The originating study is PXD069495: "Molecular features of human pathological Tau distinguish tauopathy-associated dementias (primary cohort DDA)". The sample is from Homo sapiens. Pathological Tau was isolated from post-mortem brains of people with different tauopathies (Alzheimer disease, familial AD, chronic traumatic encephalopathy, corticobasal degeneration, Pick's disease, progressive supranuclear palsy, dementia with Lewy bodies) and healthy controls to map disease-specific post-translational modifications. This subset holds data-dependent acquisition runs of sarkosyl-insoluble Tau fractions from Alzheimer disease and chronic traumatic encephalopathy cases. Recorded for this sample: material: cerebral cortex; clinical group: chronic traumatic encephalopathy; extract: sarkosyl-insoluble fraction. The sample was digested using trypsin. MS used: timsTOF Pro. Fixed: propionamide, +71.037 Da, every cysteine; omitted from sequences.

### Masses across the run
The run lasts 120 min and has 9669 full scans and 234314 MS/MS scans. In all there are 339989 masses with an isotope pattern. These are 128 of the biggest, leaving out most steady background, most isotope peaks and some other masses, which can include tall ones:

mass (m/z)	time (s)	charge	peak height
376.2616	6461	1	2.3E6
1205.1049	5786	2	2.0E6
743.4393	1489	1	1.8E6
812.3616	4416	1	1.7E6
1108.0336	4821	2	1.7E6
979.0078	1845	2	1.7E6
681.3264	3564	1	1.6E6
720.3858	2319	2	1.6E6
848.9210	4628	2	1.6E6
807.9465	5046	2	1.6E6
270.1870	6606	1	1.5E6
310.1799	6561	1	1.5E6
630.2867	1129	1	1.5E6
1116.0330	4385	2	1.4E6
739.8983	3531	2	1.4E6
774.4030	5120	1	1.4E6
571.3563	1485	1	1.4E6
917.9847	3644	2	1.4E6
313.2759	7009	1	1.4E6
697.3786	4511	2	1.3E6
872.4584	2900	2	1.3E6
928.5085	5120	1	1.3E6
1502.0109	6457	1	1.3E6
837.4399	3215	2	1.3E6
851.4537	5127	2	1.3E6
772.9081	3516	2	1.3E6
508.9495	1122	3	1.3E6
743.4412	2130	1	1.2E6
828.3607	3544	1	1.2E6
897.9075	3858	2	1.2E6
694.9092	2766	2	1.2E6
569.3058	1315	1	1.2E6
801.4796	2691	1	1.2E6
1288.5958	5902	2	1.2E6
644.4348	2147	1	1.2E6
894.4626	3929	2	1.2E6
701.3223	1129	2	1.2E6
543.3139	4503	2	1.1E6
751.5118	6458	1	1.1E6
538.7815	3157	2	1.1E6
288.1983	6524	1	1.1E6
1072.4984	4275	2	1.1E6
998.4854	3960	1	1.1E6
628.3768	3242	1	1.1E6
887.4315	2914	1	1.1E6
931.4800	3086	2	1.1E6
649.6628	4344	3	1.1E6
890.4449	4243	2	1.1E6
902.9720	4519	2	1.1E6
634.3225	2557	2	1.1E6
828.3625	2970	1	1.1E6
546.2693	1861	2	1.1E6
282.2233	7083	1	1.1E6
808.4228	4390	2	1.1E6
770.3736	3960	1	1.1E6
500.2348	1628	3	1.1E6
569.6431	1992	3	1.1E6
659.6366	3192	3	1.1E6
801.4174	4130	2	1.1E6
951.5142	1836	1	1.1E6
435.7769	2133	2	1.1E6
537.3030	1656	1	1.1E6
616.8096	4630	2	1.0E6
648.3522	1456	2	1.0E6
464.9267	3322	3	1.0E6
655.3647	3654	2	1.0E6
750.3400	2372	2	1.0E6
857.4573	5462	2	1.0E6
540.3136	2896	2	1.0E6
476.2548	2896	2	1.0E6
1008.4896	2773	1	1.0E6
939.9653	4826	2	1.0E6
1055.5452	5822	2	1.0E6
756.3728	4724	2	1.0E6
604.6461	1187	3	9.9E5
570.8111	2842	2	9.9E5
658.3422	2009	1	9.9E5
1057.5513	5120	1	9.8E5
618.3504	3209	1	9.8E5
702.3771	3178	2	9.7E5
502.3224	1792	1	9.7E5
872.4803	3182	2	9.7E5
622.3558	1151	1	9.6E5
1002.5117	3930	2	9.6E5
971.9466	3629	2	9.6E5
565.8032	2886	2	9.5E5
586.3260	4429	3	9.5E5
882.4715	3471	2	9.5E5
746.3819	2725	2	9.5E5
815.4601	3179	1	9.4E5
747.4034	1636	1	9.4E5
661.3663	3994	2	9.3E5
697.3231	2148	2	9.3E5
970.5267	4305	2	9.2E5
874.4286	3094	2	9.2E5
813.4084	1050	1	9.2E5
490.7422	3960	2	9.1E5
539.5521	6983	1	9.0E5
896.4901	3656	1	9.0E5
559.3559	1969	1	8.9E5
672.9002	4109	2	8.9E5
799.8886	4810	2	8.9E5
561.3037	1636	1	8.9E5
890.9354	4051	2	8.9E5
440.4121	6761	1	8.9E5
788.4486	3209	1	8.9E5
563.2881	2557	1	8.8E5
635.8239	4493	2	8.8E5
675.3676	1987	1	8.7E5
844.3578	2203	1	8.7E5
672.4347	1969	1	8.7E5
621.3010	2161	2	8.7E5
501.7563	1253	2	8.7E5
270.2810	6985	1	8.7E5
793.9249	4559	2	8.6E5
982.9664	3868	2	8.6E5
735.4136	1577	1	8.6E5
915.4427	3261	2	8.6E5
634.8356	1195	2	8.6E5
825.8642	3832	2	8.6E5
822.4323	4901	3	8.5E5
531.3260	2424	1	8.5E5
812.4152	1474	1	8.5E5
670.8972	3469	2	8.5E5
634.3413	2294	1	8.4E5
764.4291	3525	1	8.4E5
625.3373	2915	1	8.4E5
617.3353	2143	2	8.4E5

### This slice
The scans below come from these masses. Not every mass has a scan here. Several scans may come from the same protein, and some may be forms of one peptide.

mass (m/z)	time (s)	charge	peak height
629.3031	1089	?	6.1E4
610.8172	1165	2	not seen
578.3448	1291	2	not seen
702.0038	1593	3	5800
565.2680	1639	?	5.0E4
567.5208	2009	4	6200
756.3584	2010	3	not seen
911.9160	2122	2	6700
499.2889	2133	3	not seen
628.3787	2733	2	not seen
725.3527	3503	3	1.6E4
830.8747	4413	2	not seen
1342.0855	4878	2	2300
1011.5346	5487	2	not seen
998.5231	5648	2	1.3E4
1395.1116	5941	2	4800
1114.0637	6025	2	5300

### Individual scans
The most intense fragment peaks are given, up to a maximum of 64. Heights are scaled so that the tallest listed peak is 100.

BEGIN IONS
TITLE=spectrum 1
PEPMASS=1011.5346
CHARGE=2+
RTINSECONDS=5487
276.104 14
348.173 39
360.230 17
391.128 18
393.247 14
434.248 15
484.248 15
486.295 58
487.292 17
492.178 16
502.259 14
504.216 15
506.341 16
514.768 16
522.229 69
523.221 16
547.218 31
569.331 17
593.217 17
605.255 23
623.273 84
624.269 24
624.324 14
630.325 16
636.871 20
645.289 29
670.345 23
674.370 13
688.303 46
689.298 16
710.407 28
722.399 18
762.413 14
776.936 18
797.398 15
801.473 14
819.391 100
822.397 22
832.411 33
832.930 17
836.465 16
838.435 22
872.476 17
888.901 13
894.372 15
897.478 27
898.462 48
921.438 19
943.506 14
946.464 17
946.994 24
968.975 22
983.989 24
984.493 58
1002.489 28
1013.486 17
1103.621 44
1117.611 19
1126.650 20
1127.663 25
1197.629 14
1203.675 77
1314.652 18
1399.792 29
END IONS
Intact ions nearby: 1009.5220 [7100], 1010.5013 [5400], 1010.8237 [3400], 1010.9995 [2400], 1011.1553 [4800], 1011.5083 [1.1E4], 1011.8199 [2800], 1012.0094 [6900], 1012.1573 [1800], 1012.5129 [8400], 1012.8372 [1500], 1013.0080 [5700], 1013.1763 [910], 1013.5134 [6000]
Putative peptide: DLGPTLLVHGVTPVTCTDL
Conf.: 0.90
Source protein: Solute carrier family 12 member 9 (SLC12A9, Q9BXP2)
Peaks accounted for: 819.39 y7; 623.27 y5; 1203.68 b12; 522.23 y4; 688.30 internal PVTCTD; 348.17 y3; 1399.79 b14; 710.41 b7; 897.48 y17++; 605.26 y5-H2O; 391.13 internal CTD; 492.18 internal TCTD; 484.25 b5; 504.22 y4-H2O

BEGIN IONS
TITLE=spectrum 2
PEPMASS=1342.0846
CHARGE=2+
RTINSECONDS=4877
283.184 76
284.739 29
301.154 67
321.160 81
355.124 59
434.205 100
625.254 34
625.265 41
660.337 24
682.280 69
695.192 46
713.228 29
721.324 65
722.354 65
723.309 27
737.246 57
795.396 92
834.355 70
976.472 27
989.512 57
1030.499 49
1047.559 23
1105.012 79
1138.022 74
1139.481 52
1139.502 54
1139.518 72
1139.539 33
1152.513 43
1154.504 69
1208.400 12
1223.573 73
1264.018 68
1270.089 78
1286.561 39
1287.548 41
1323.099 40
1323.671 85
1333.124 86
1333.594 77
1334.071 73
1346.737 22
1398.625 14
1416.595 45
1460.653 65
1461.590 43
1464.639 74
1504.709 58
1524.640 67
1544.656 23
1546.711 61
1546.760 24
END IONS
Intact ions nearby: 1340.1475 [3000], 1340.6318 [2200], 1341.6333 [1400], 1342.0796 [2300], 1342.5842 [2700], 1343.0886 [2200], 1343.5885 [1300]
Putative peptide: YAQDFGLVEEACFPYTGTDSPCK
Conf.: 0.90
Source protein: Dipeptidyl peptidase 1 (CTSC, P53634)
Peaks accounted for: 321.16 y2; 1333.59 p-NH3++; 1223.57 b11; 682.28 b6; 721.32 y6; 1139.50 y10; 1152.51 b10; 625.27 b5; 1286.56 y11; 1544.66 b13

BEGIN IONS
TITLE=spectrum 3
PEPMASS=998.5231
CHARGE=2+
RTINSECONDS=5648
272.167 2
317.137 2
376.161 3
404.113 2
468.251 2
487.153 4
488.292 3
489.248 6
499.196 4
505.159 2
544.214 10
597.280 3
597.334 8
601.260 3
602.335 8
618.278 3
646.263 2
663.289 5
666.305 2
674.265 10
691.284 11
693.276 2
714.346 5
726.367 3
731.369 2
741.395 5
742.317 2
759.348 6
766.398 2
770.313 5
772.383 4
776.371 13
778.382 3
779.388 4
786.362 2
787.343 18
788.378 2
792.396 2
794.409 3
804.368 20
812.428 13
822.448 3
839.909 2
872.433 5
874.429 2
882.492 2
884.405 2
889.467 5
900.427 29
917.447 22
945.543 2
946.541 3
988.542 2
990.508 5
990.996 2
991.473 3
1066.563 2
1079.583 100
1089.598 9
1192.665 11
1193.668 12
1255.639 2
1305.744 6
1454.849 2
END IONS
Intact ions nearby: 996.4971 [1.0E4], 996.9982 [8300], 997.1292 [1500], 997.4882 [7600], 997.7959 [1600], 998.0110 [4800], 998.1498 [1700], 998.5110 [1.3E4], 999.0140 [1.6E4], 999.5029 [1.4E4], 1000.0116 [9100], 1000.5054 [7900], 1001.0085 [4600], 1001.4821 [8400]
Putative peptide: WENNFLIPGLASGPPDLR
Conf.: 0.90
Source protein: Rab3 GTPase-activating protein catalytic subunit (RAB3GAP1, Q15042)
Peaks accounted for: 1079.58 y11; 900.43 b7-NH3; 917.45 b7; 804.37 b6; 787.34 b6-NH3; 812.43 y8; 776.37 a6; 1193.67 y12 isotope; 1192.67 y12; 691.28 b5; 544.21 b4; 674.27 b5-NH3; 597.33 y5; 1305.74 y13; 489.25 internal NNFL; 663.29 a5; 741.40 y7; 794.41 y8-H2O; 376.16 internal NNF; 1255.64 b11; 786.36 b6-H2O

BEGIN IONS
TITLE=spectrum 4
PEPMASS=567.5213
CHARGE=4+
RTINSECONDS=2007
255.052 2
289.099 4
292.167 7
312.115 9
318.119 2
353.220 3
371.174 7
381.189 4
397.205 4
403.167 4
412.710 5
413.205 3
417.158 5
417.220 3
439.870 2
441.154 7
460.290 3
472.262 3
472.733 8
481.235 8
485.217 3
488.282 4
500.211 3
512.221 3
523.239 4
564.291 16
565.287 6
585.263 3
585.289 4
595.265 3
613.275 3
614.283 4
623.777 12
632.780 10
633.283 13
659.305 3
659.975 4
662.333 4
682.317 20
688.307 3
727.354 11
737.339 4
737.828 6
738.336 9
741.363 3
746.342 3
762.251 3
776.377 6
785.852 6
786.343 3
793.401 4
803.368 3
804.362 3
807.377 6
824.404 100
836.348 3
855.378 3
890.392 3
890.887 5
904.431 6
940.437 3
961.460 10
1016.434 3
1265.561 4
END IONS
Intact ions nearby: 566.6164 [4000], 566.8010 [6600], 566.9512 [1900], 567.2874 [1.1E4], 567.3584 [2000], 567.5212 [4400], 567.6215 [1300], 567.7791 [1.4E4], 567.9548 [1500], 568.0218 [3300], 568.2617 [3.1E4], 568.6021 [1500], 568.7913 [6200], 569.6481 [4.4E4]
Putative peptide: YKPVCNQVECHPYFNQR
Conf.: 0.99
Source protein: Aldo-keto reductase family 1 member C1 (AKR1C1, Q04828) (or a close relative)
Peaks accounted for: 824.40 y6; 682.32 y10++; 564.29 y4; 633.28 y9++ isotope; 623.78 y9-H2O++; 727.35 y5; 632.78 y9++; 961.46 y7; 312.12 internal CH; 738.34 y11-NH3++ isotope; 481.24 y7++; 292.17 b2; 441.15 internal ECH; 371.17 internal PVC; 807.38 y6-NH3; 737.83 y11-NH3++; 904.43 b7; 776.38 b6; 412.71 y6++; 417.16 internal CNQ; 890.89 y13++ isotope; 488.28 b4; 403.17 internal VEC; 662.33 b5; 737.34 y11-H2O++; 289.10 internal CN; 460.29 a4; 613.28 internal PVCNQ; 746.34 y11++; 417.22 y3; 485.22 internal PVCN; 659.31 y15+++; 890.39 y13++; 803.37 y12++

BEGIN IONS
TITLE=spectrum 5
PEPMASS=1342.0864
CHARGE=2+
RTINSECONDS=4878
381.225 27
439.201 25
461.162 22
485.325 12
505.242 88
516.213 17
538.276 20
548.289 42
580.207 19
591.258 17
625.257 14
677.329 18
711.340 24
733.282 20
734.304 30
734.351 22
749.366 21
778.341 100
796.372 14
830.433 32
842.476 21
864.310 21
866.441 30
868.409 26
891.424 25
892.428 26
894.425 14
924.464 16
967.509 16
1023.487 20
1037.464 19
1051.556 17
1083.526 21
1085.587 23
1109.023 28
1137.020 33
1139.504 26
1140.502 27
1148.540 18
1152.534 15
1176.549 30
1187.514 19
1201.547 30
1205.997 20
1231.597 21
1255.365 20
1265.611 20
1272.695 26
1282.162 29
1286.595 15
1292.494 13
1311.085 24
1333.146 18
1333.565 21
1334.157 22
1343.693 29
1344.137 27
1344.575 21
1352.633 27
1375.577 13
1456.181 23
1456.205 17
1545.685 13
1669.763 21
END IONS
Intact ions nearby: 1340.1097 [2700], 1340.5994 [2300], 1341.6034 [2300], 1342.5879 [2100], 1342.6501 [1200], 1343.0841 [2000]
The same precursor as scan 2 and at about the same time. Recurring here: scan 2's b5, b10 and y10.
Putative peptide: YAQDFGLVEEACFPYTGTDSPCK
Conf.: 0.90
Source protein: Dipeptidyl peptidase 1 (CTSC, P53634)
Peaks accounted for: 778.34 y7; 505.24 y4; 866.44 a8; 1140.50 y10 isotope; 1139.50 y10; 461.16 b4-NH3; 1333.57 p-NH3++; 1023.49 b9; 1152.53 b10; 1286.60 y11; 625.26 b5; 894.43 b8

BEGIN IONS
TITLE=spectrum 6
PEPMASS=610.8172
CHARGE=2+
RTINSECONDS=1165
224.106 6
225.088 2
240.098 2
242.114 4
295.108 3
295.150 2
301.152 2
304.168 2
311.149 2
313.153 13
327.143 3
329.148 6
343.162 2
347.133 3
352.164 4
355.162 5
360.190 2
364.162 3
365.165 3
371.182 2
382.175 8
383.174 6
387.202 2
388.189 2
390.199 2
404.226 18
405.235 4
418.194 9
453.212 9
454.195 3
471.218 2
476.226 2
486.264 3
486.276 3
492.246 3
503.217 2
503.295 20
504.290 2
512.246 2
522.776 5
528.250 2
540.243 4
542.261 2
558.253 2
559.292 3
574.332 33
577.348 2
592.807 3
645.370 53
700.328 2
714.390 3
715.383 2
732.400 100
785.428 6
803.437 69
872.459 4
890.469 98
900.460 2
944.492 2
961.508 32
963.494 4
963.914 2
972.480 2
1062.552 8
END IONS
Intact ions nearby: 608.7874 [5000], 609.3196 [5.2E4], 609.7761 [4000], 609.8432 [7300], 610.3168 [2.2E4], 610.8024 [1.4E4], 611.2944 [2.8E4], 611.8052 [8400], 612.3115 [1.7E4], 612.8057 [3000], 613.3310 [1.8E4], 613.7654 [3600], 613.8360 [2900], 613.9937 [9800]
Putative peptide: no confident match

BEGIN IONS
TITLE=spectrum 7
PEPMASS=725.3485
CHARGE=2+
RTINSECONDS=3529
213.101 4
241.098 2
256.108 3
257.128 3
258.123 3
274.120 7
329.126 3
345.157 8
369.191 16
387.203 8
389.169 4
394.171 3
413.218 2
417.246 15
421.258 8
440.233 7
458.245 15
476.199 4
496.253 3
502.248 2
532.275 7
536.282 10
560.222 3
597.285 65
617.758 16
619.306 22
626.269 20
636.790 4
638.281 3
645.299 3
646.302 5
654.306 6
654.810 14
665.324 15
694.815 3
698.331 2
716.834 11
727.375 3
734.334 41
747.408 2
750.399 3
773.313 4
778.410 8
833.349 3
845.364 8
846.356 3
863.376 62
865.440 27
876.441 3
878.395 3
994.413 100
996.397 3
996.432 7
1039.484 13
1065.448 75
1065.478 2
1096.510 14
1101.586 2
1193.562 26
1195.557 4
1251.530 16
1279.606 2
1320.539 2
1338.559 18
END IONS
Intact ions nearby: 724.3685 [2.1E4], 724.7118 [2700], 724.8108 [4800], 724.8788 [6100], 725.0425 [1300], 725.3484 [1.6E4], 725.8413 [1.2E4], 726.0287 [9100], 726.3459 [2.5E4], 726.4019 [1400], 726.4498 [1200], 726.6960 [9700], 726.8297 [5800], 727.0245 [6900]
Putative peptide: AANPGCSLEDFVR
Conf.: 0.99
Source protein: Rab3 GTPase-activating protein catalytic subunit (RAB3GAP1, Q15042)
Peaks accounted for: 597.29 y10++; 865.44 y7; 1193.56 y10; 665.32 y5; 1096.51 y9; 1039.48 y8; 716.83 p-NH3++; 536.28 y4; 778.41 y6; 421.26 y3; 654.31 y11++; 394.17 b5-NH3; 329.13 internal PGC; 645.30 y11-H2O++
Apparently also in the isolation window: ISWAMEDSDLER (2+), giving 387.20 b3; 417.25 y3; 532.28 y4; 619.31 y5; 734.33 y6; 833.35 b7; 863.38 y7; 994.41 y8; 1065.45 y9; 1251.53 y10; 1338.56 y11

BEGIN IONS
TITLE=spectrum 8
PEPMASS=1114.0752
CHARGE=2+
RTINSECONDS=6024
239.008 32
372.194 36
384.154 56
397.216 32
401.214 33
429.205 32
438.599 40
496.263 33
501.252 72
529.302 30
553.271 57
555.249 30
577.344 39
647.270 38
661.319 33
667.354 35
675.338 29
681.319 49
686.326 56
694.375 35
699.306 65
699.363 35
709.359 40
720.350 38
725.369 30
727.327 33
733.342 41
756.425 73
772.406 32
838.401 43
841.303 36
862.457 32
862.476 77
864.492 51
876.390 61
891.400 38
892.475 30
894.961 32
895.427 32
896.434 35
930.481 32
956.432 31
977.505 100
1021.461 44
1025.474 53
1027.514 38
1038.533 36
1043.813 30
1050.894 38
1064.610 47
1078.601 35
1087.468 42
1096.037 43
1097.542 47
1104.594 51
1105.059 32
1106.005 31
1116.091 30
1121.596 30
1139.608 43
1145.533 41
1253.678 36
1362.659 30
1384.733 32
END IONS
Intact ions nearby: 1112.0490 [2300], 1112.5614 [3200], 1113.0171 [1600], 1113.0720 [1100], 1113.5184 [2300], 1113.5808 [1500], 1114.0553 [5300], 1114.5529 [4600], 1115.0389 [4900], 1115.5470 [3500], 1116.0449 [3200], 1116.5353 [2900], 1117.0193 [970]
Putative peptide: none found

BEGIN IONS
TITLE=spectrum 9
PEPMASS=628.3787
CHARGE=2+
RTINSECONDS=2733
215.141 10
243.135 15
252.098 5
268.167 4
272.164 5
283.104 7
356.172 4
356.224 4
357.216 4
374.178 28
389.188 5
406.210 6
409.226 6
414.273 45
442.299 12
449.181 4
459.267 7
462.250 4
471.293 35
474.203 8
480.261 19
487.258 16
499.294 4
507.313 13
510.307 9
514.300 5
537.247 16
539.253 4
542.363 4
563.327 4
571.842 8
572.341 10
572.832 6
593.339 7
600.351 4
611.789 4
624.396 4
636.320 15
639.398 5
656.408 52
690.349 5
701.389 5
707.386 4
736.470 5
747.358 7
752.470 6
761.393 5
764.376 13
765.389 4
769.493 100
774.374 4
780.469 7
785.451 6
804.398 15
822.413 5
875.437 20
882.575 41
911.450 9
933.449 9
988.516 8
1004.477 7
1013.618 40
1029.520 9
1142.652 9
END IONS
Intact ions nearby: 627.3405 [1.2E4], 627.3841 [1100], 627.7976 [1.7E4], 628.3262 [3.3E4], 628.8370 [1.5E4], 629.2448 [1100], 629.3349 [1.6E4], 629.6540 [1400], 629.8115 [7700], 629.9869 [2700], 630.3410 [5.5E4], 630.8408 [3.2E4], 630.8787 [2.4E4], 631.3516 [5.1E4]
Putative peptide: LEMILNKPGLK
Conf.: 0.99
Source protein: Aldo-keto reductase family 1 member C1 (AKR1C1, Q04828) (or a close relative)
Peaks accounted for: 769.49 y7; 656.41 y6; 414.27 y4; 882.58 y8; 1013.62 y9; 374.18 b3; 487.26 b4; 243.14 b2; 507.31 y9++; 215.14 a2; 572.34 y10++ isotope; 1142.65 y10; 571.84 y10++; 459.27 a4; 752.47 y7-NH3; 268.17 internal PGL; 542.36 y5; 563.33 y10-NH3++; 600.35 b5

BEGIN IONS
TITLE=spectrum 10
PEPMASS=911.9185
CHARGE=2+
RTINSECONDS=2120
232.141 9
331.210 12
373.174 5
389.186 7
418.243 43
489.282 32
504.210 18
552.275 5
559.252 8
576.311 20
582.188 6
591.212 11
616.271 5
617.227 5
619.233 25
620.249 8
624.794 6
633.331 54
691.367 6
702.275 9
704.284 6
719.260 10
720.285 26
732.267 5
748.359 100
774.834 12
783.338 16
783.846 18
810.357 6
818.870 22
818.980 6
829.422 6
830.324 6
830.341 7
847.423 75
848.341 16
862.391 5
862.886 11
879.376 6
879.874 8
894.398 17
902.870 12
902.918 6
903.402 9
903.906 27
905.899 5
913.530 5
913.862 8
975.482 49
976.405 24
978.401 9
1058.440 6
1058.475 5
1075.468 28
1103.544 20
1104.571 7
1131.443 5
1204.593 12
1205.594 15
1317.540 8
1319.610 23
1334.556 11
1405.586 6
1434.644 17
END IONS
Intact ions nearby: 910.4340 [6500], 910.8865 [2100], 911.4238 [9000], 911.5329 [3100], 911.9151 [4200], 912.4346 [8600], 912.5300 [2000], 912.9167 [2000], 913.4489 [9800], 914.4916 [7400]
Putative peptide: unidentified

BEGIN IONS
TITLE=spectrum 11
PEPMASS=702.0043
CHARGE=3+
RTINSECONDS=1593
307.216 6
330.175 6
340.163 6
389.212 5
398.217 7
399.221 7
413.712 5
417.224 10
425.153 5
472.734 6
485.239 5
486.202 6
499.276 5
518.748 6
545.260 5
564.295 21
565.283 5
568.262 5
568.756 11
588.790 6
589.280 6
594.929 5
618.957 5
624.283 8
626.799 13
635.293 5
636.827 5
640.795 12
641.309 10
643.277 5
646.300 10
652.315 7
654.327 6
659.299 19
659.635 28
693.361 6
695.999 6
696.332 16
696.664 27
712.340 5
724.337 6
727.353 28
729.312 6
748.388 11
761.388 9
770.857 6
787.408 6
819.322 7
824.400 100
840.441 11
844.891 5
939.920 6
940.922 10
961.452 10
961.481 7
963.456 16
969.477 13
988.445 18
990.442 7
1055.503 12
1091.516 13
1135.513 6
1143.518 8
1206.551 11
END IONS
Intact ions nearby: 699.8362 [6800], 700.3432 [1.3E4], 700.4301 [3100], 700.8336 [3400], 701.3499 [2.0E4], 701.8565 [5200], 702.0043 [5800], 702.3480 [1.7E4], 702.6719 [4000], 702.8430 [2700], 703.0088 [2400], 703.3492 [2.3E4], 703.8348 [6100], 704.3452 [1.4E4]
Compared with scan 4, this peptide measures about 163.07 Da lighter. The peaks in common include scan 4's y3, y4, y5, y6, y7 and y15+++. Shifted by that mass: scan 4's b5 to 499.28 (b4 here).
Putative peptide: KPVCNQVECHPYFNQR
Conf.: 0.99
Source protein: Aldo-keto reductase family 1 member C1 (AKR1C1, Q04828) (or a close relative)
Peaks accounted for: 824.40 y6; 727.35 y5; 659.64 y15+++ isotope; 696.66 p-NH3+++ isotope; 564.30 y4; 659.30 y15+++; 988.45 y15++; 696.33 p-NH3+++; 969.48 b8; 640.80 b10++; 840.44 b7; 961.45 y7; 417.22 y3; 1143.52 b9; 939.92 y14++; 307.22 b3-H2O; 724.34 b6-NH3; 770.86 b12++; 696.00 p-H2O+++; 1135.51 y8; 712.34 internal PVCNQV; 499.28 b4; 485.24 b8++; 568.26 y8++

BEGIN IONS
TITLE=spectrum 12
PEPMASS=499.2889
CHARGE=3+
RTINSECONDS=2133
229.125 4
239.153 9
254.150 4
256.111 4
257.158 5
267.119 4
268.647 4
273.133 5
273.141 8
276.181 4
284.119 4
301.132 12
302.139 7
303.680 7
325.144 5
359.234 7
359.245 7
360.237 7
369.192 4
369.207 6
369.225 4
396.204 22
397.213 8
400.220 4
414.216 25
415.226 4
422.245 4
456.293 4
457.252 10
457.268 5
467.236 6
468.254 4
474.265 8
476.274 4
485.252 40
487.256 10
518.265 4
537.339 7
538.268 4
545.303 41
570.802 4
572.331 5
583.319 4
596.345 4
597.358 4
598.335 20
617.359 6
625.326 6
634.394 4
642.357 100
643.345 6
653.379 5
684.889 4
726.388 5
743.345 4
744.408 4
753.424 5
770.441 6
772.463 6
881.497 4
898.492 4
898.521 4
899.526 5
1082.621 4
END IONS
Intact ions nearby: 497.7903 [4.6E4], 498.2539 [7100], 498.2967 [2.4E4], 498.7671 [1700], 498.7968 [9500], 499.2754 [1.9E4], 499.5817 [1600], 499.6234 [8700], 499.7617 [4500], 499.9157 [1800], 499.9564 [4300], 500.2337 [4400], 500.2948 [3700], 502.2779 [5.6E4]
Putative peptide: HYLAIQKPADLAR
Conf.: 0.99
Source protein: Rab3 GTPase-activating protein catalytic subunit (RAB3GAP1, Q15042)
Peaks accounted for: 642.36 y6; 545.30 y5; 485.25 b4; 414.22 b3; 396.20 b3-H2O; 598.34 b5; 301.13 b2; 457.25 a4; 474.27 y4; 359.25 y3; 467.24 b4-H2O; 770.44 y7; 625.33 y6-NH3; 273.13 a2; 753.42 y7-NH3; 726.39 b6; 229.13 y2-NH3; 881.50 y8-NH3; 476.27 b8++; 1082.62 y10; 898.52 y8

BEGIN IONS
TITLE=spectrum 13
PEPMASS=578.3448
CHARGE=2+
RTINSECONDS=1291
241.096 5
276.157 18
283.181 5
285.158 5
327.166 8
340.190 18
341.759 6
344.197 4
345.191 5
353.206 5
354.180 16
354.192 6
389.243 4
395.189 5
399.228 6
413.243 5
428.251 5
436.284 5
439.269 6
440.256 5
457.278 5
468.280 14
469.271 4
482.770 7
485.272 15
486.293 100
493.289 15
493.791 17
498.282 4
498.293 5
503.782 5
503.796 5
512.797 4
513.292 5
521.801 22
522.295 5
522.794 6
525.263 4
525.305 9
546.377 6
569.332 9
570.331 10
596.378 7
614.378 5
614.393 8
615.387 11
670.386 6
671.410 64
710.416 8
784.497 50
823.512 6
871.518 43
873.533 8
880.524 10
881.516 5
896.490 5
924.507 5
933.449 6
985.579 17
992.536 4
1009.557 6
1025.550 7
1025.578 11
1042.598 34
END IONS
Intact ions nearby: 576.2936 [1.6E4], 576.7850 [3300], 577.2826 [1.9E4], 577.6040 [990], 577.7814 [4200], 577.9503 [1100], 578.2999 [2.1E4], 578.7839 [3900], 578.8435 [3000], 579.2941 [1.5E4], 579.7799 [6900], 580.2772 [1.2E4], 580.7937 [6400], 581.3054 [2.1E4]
Putative peptide: IGNSLGKPLEK
Conf.: 0.99
Source protein: Rab3 GTPase-activating protein catalytic subunit (RAB3GAP1, Q15042)
Peaks accounted for: 486.29 y4; 671.41 y6; 784.50 y7; 871.52 y8; 1042.60 y10; 521.80 y10++; 340.19 internal PLE; 276.16 y2; 493.79 y9++ isotope; 985.58 y9; 354.18 b4-H2O; 485.27 b5; 493.29 y9++; 468.28 y4-H2O; 880.52 b9; 569.33 p-H2O++; 614.39 y5; 596.38 y5-H2O; 1025.55 y10-NH3; 1009.56 b10; 670.39 b7; 457.28 a5; 285.16 b3; 513.29 y10-NH3++; 469.27 y4-NH3; 525.26 b6-NH3; 992.54 b10-NH3; 389.24 y3; 512.80 y10-H2O++

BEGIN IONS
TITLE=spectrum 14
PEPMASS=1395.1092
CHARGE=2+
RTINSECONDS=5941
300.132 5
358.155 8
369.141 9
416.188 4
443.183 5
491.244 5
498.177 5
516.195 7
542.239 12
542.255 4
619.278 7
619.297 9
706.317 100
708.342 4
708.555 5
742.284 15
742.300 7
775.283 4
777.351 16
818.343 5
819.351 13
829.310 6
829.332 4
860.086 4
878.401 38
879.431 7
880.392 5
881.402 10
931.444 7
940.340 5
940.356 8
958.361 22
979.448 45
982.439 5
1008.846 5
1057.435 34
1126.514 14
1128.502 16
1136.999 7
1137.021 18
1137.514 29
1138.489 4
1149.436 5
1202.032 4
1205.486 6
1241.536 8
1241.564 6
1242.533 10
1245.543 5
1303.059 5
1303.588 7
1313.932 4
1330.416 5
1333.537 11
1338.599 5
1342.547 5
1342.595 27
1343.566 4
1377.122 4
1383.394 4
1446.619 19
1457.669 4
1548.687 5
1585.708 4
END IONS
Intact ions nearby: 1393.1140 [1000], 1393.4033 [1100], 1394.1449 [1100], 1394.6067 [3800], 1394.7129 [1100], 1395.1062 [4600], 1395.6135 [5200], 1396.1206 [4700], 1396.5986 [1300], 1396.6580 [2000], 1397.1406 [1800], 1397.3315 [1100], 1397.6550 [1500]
Putative peptide: (carb)-AADSEPESEVFEITDFTTASEWER
Conf.: 0.25
Also possible: something else (0.75)
Source protein: Rab3 GTPase-activating protein catalytic subunit (RAB3GAP1, Q15042), if the peptide is right
Peaks accounted for: 706.32 y5; 979.45 y8; 878.40 y7; 1137.51 y19++ isotope; 1342.60 y11; 1137.02 y19++; 777.35 y6; 1128.50 y19-NH3++; 1126.51 y9; 1242.53 y10 isotope; 1241.54 y10; 619.28 y4; 1205.49 b11; 1548.69 b14

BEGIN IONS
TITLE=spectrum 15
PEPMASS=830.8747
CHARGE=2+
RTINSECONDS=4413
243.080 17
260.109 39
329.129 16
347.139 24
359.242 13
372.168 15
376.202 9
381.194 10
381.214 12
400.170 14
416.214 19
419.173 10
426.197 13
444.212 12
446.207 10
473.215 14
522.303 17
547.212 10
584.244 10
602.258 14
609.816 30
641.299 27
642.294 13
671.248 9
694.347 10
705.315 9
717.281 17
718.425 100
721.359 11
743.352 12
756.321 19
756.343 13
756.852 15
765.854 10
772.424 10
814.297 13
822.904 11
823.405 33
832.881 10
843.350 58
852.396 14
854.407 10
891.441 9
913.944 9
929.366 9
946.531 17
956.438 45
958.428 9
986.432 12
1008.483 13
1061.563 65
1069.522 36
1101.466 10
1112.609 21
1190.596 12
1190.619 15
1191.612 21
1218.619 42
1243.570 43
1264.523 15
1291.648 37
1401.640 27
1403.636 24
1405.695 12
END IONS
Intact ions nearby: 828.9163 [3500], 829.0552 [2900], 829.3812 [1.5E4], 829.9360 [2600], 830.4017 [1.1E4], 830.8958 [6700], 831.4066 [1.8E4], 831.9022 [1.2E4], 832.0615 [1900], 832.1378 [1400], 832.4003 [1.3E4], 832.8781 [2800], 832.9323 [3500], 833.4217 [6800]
Putative peptide: MQSACLLSDMESFK
Conf.: 0.99
Source protein: Rab3 GTPase-activating protein catalytic subunit (RAB3GAP1, Q15042)
Peaks accounted for: 843.35 y7; 956.44 y8; 1243.57 y10; 260.11 b2; 1069.52 y9; 641.30 y5; 1401.64 y12; 347.14 b3; 756.32 y6; 243.08 b2-NH3; 329.13 b3-H2O; 756.85 y13-H2O++ isotope; 400.17 b4-H2O; 756.34 y13-H2O++; 381.21 y3; 446.21 internal SACL; 705.32 b6

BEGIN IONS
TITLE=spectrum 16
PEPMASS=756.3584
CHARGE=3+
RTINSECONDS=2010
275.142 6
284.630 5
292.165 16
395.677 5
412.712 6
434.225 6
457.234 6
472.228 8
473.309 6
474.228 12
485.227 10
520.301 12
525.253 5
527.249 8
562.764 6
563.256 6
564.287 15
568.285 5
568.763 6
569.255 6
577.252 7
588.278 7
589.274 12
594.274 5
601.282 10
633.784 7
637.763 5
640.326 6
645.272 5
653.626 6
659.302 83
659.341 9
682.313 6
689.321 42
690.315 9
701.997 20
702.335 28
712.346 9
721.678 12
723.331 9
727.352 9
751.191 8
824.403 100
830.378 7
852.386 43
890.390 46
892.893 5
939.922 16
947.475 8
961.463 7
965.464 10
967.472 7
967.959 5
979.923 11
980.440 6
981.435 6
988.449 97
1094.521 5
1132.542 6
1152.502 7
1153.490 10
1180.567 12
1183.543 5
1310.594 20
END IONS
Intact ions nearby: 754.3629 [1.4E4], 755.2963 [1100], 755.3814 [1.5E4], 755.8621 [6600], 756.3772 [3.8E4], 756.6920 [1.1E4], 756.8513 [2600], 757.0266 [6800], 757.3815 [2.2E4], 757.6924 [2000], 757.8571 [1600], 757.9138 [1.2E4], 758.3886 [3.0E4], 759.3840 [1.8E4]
The same neutral mass as scan 4, at another charge and at about the same time. Shared peaks include scan 4's b2, y4, y5, y6, y7, y10++, y13++ and y15+++.
Putative peptide: YKPVCNQVECHPYFNQR
Conf.: 0.99
Source protein: Aldo-keto reductase family 1 member C1 (AKR1C1, Q04828) (or a close relative)
Peaks accounted for: 824.40 y6; 988.45 y15++; 659.30 y15+++; 890.39 y13++; 852.39 b13++; 702.34 y16+++ isotope; 702.00 y16+++; 292.17 b2; 939.92 y14++; 564.29 y4; 727.35 y5; 712.35 internal PVCNQV; 961.46 y7; 682.31 y10++; 1132.54 b9; 275.14 b2-NH3

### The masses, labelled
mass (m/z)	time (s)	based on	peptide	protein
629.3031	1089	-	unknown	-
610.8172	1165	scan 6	unknown	-
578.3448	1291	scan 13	IGNSLGKPLEK	RAB3GAP1
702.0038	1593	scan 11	KPVCNQVECHPYFNQR	AKR1C1 (or a close relative)
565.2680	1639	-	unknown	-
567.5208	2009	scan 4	YKPVCNQVECHPYFNQR	AKR1C1 (or a close relative)
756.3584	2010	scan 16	YKPVCNQVECHPYFNQR	AKR1C1 (or a close relative)
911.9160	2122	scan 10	unknown	-
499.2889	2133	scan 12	HYLAIQKPADLAR	RAB3GAP1
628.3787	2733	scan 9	LEMILNKPGLK	AKR1C1 (or a close relative)
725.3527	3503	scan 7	AANPGCSLEDFVR	RAB3GAP1
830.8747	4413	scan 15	MQSACLLSDMESFK	RAB3GAP1
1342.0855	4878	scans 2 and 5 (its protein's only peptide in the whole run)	YAQDFGLVEEACFPYTGTDSPCK	CTSC (rests on one peptide)
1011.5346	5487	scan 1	DLGPTLLVHGVTPVTCTDL	SLC12A9
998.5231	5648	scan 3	WENNFLIPGLASGPPDLR	RAB3GAP1
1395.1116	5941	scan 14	(carb)-AADSEPESEVFEITDFTTASEWER (only a guess)	RAB3GAP1, if the peptide is right
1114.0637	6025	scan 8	unknown	-

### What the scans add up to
- Scans 3, 7, 12, 13 and 15: 5 peptides of Rab3 GTPase-activating protein catalytic subunit (RAB3GAP1, Q15042). These scans cover residues 40-50, 492-509, 674-700 and 766-778 of its 981 residues. Scan 14 may belong here too.
- Scans 4, 9, 11 and 16: 3 peptides of Aldo-keto reductase family 1 member C1 (AKR1C1, Q04828). These scans cover residues 173-200 of its 323 residues. Each could also come from a close relative.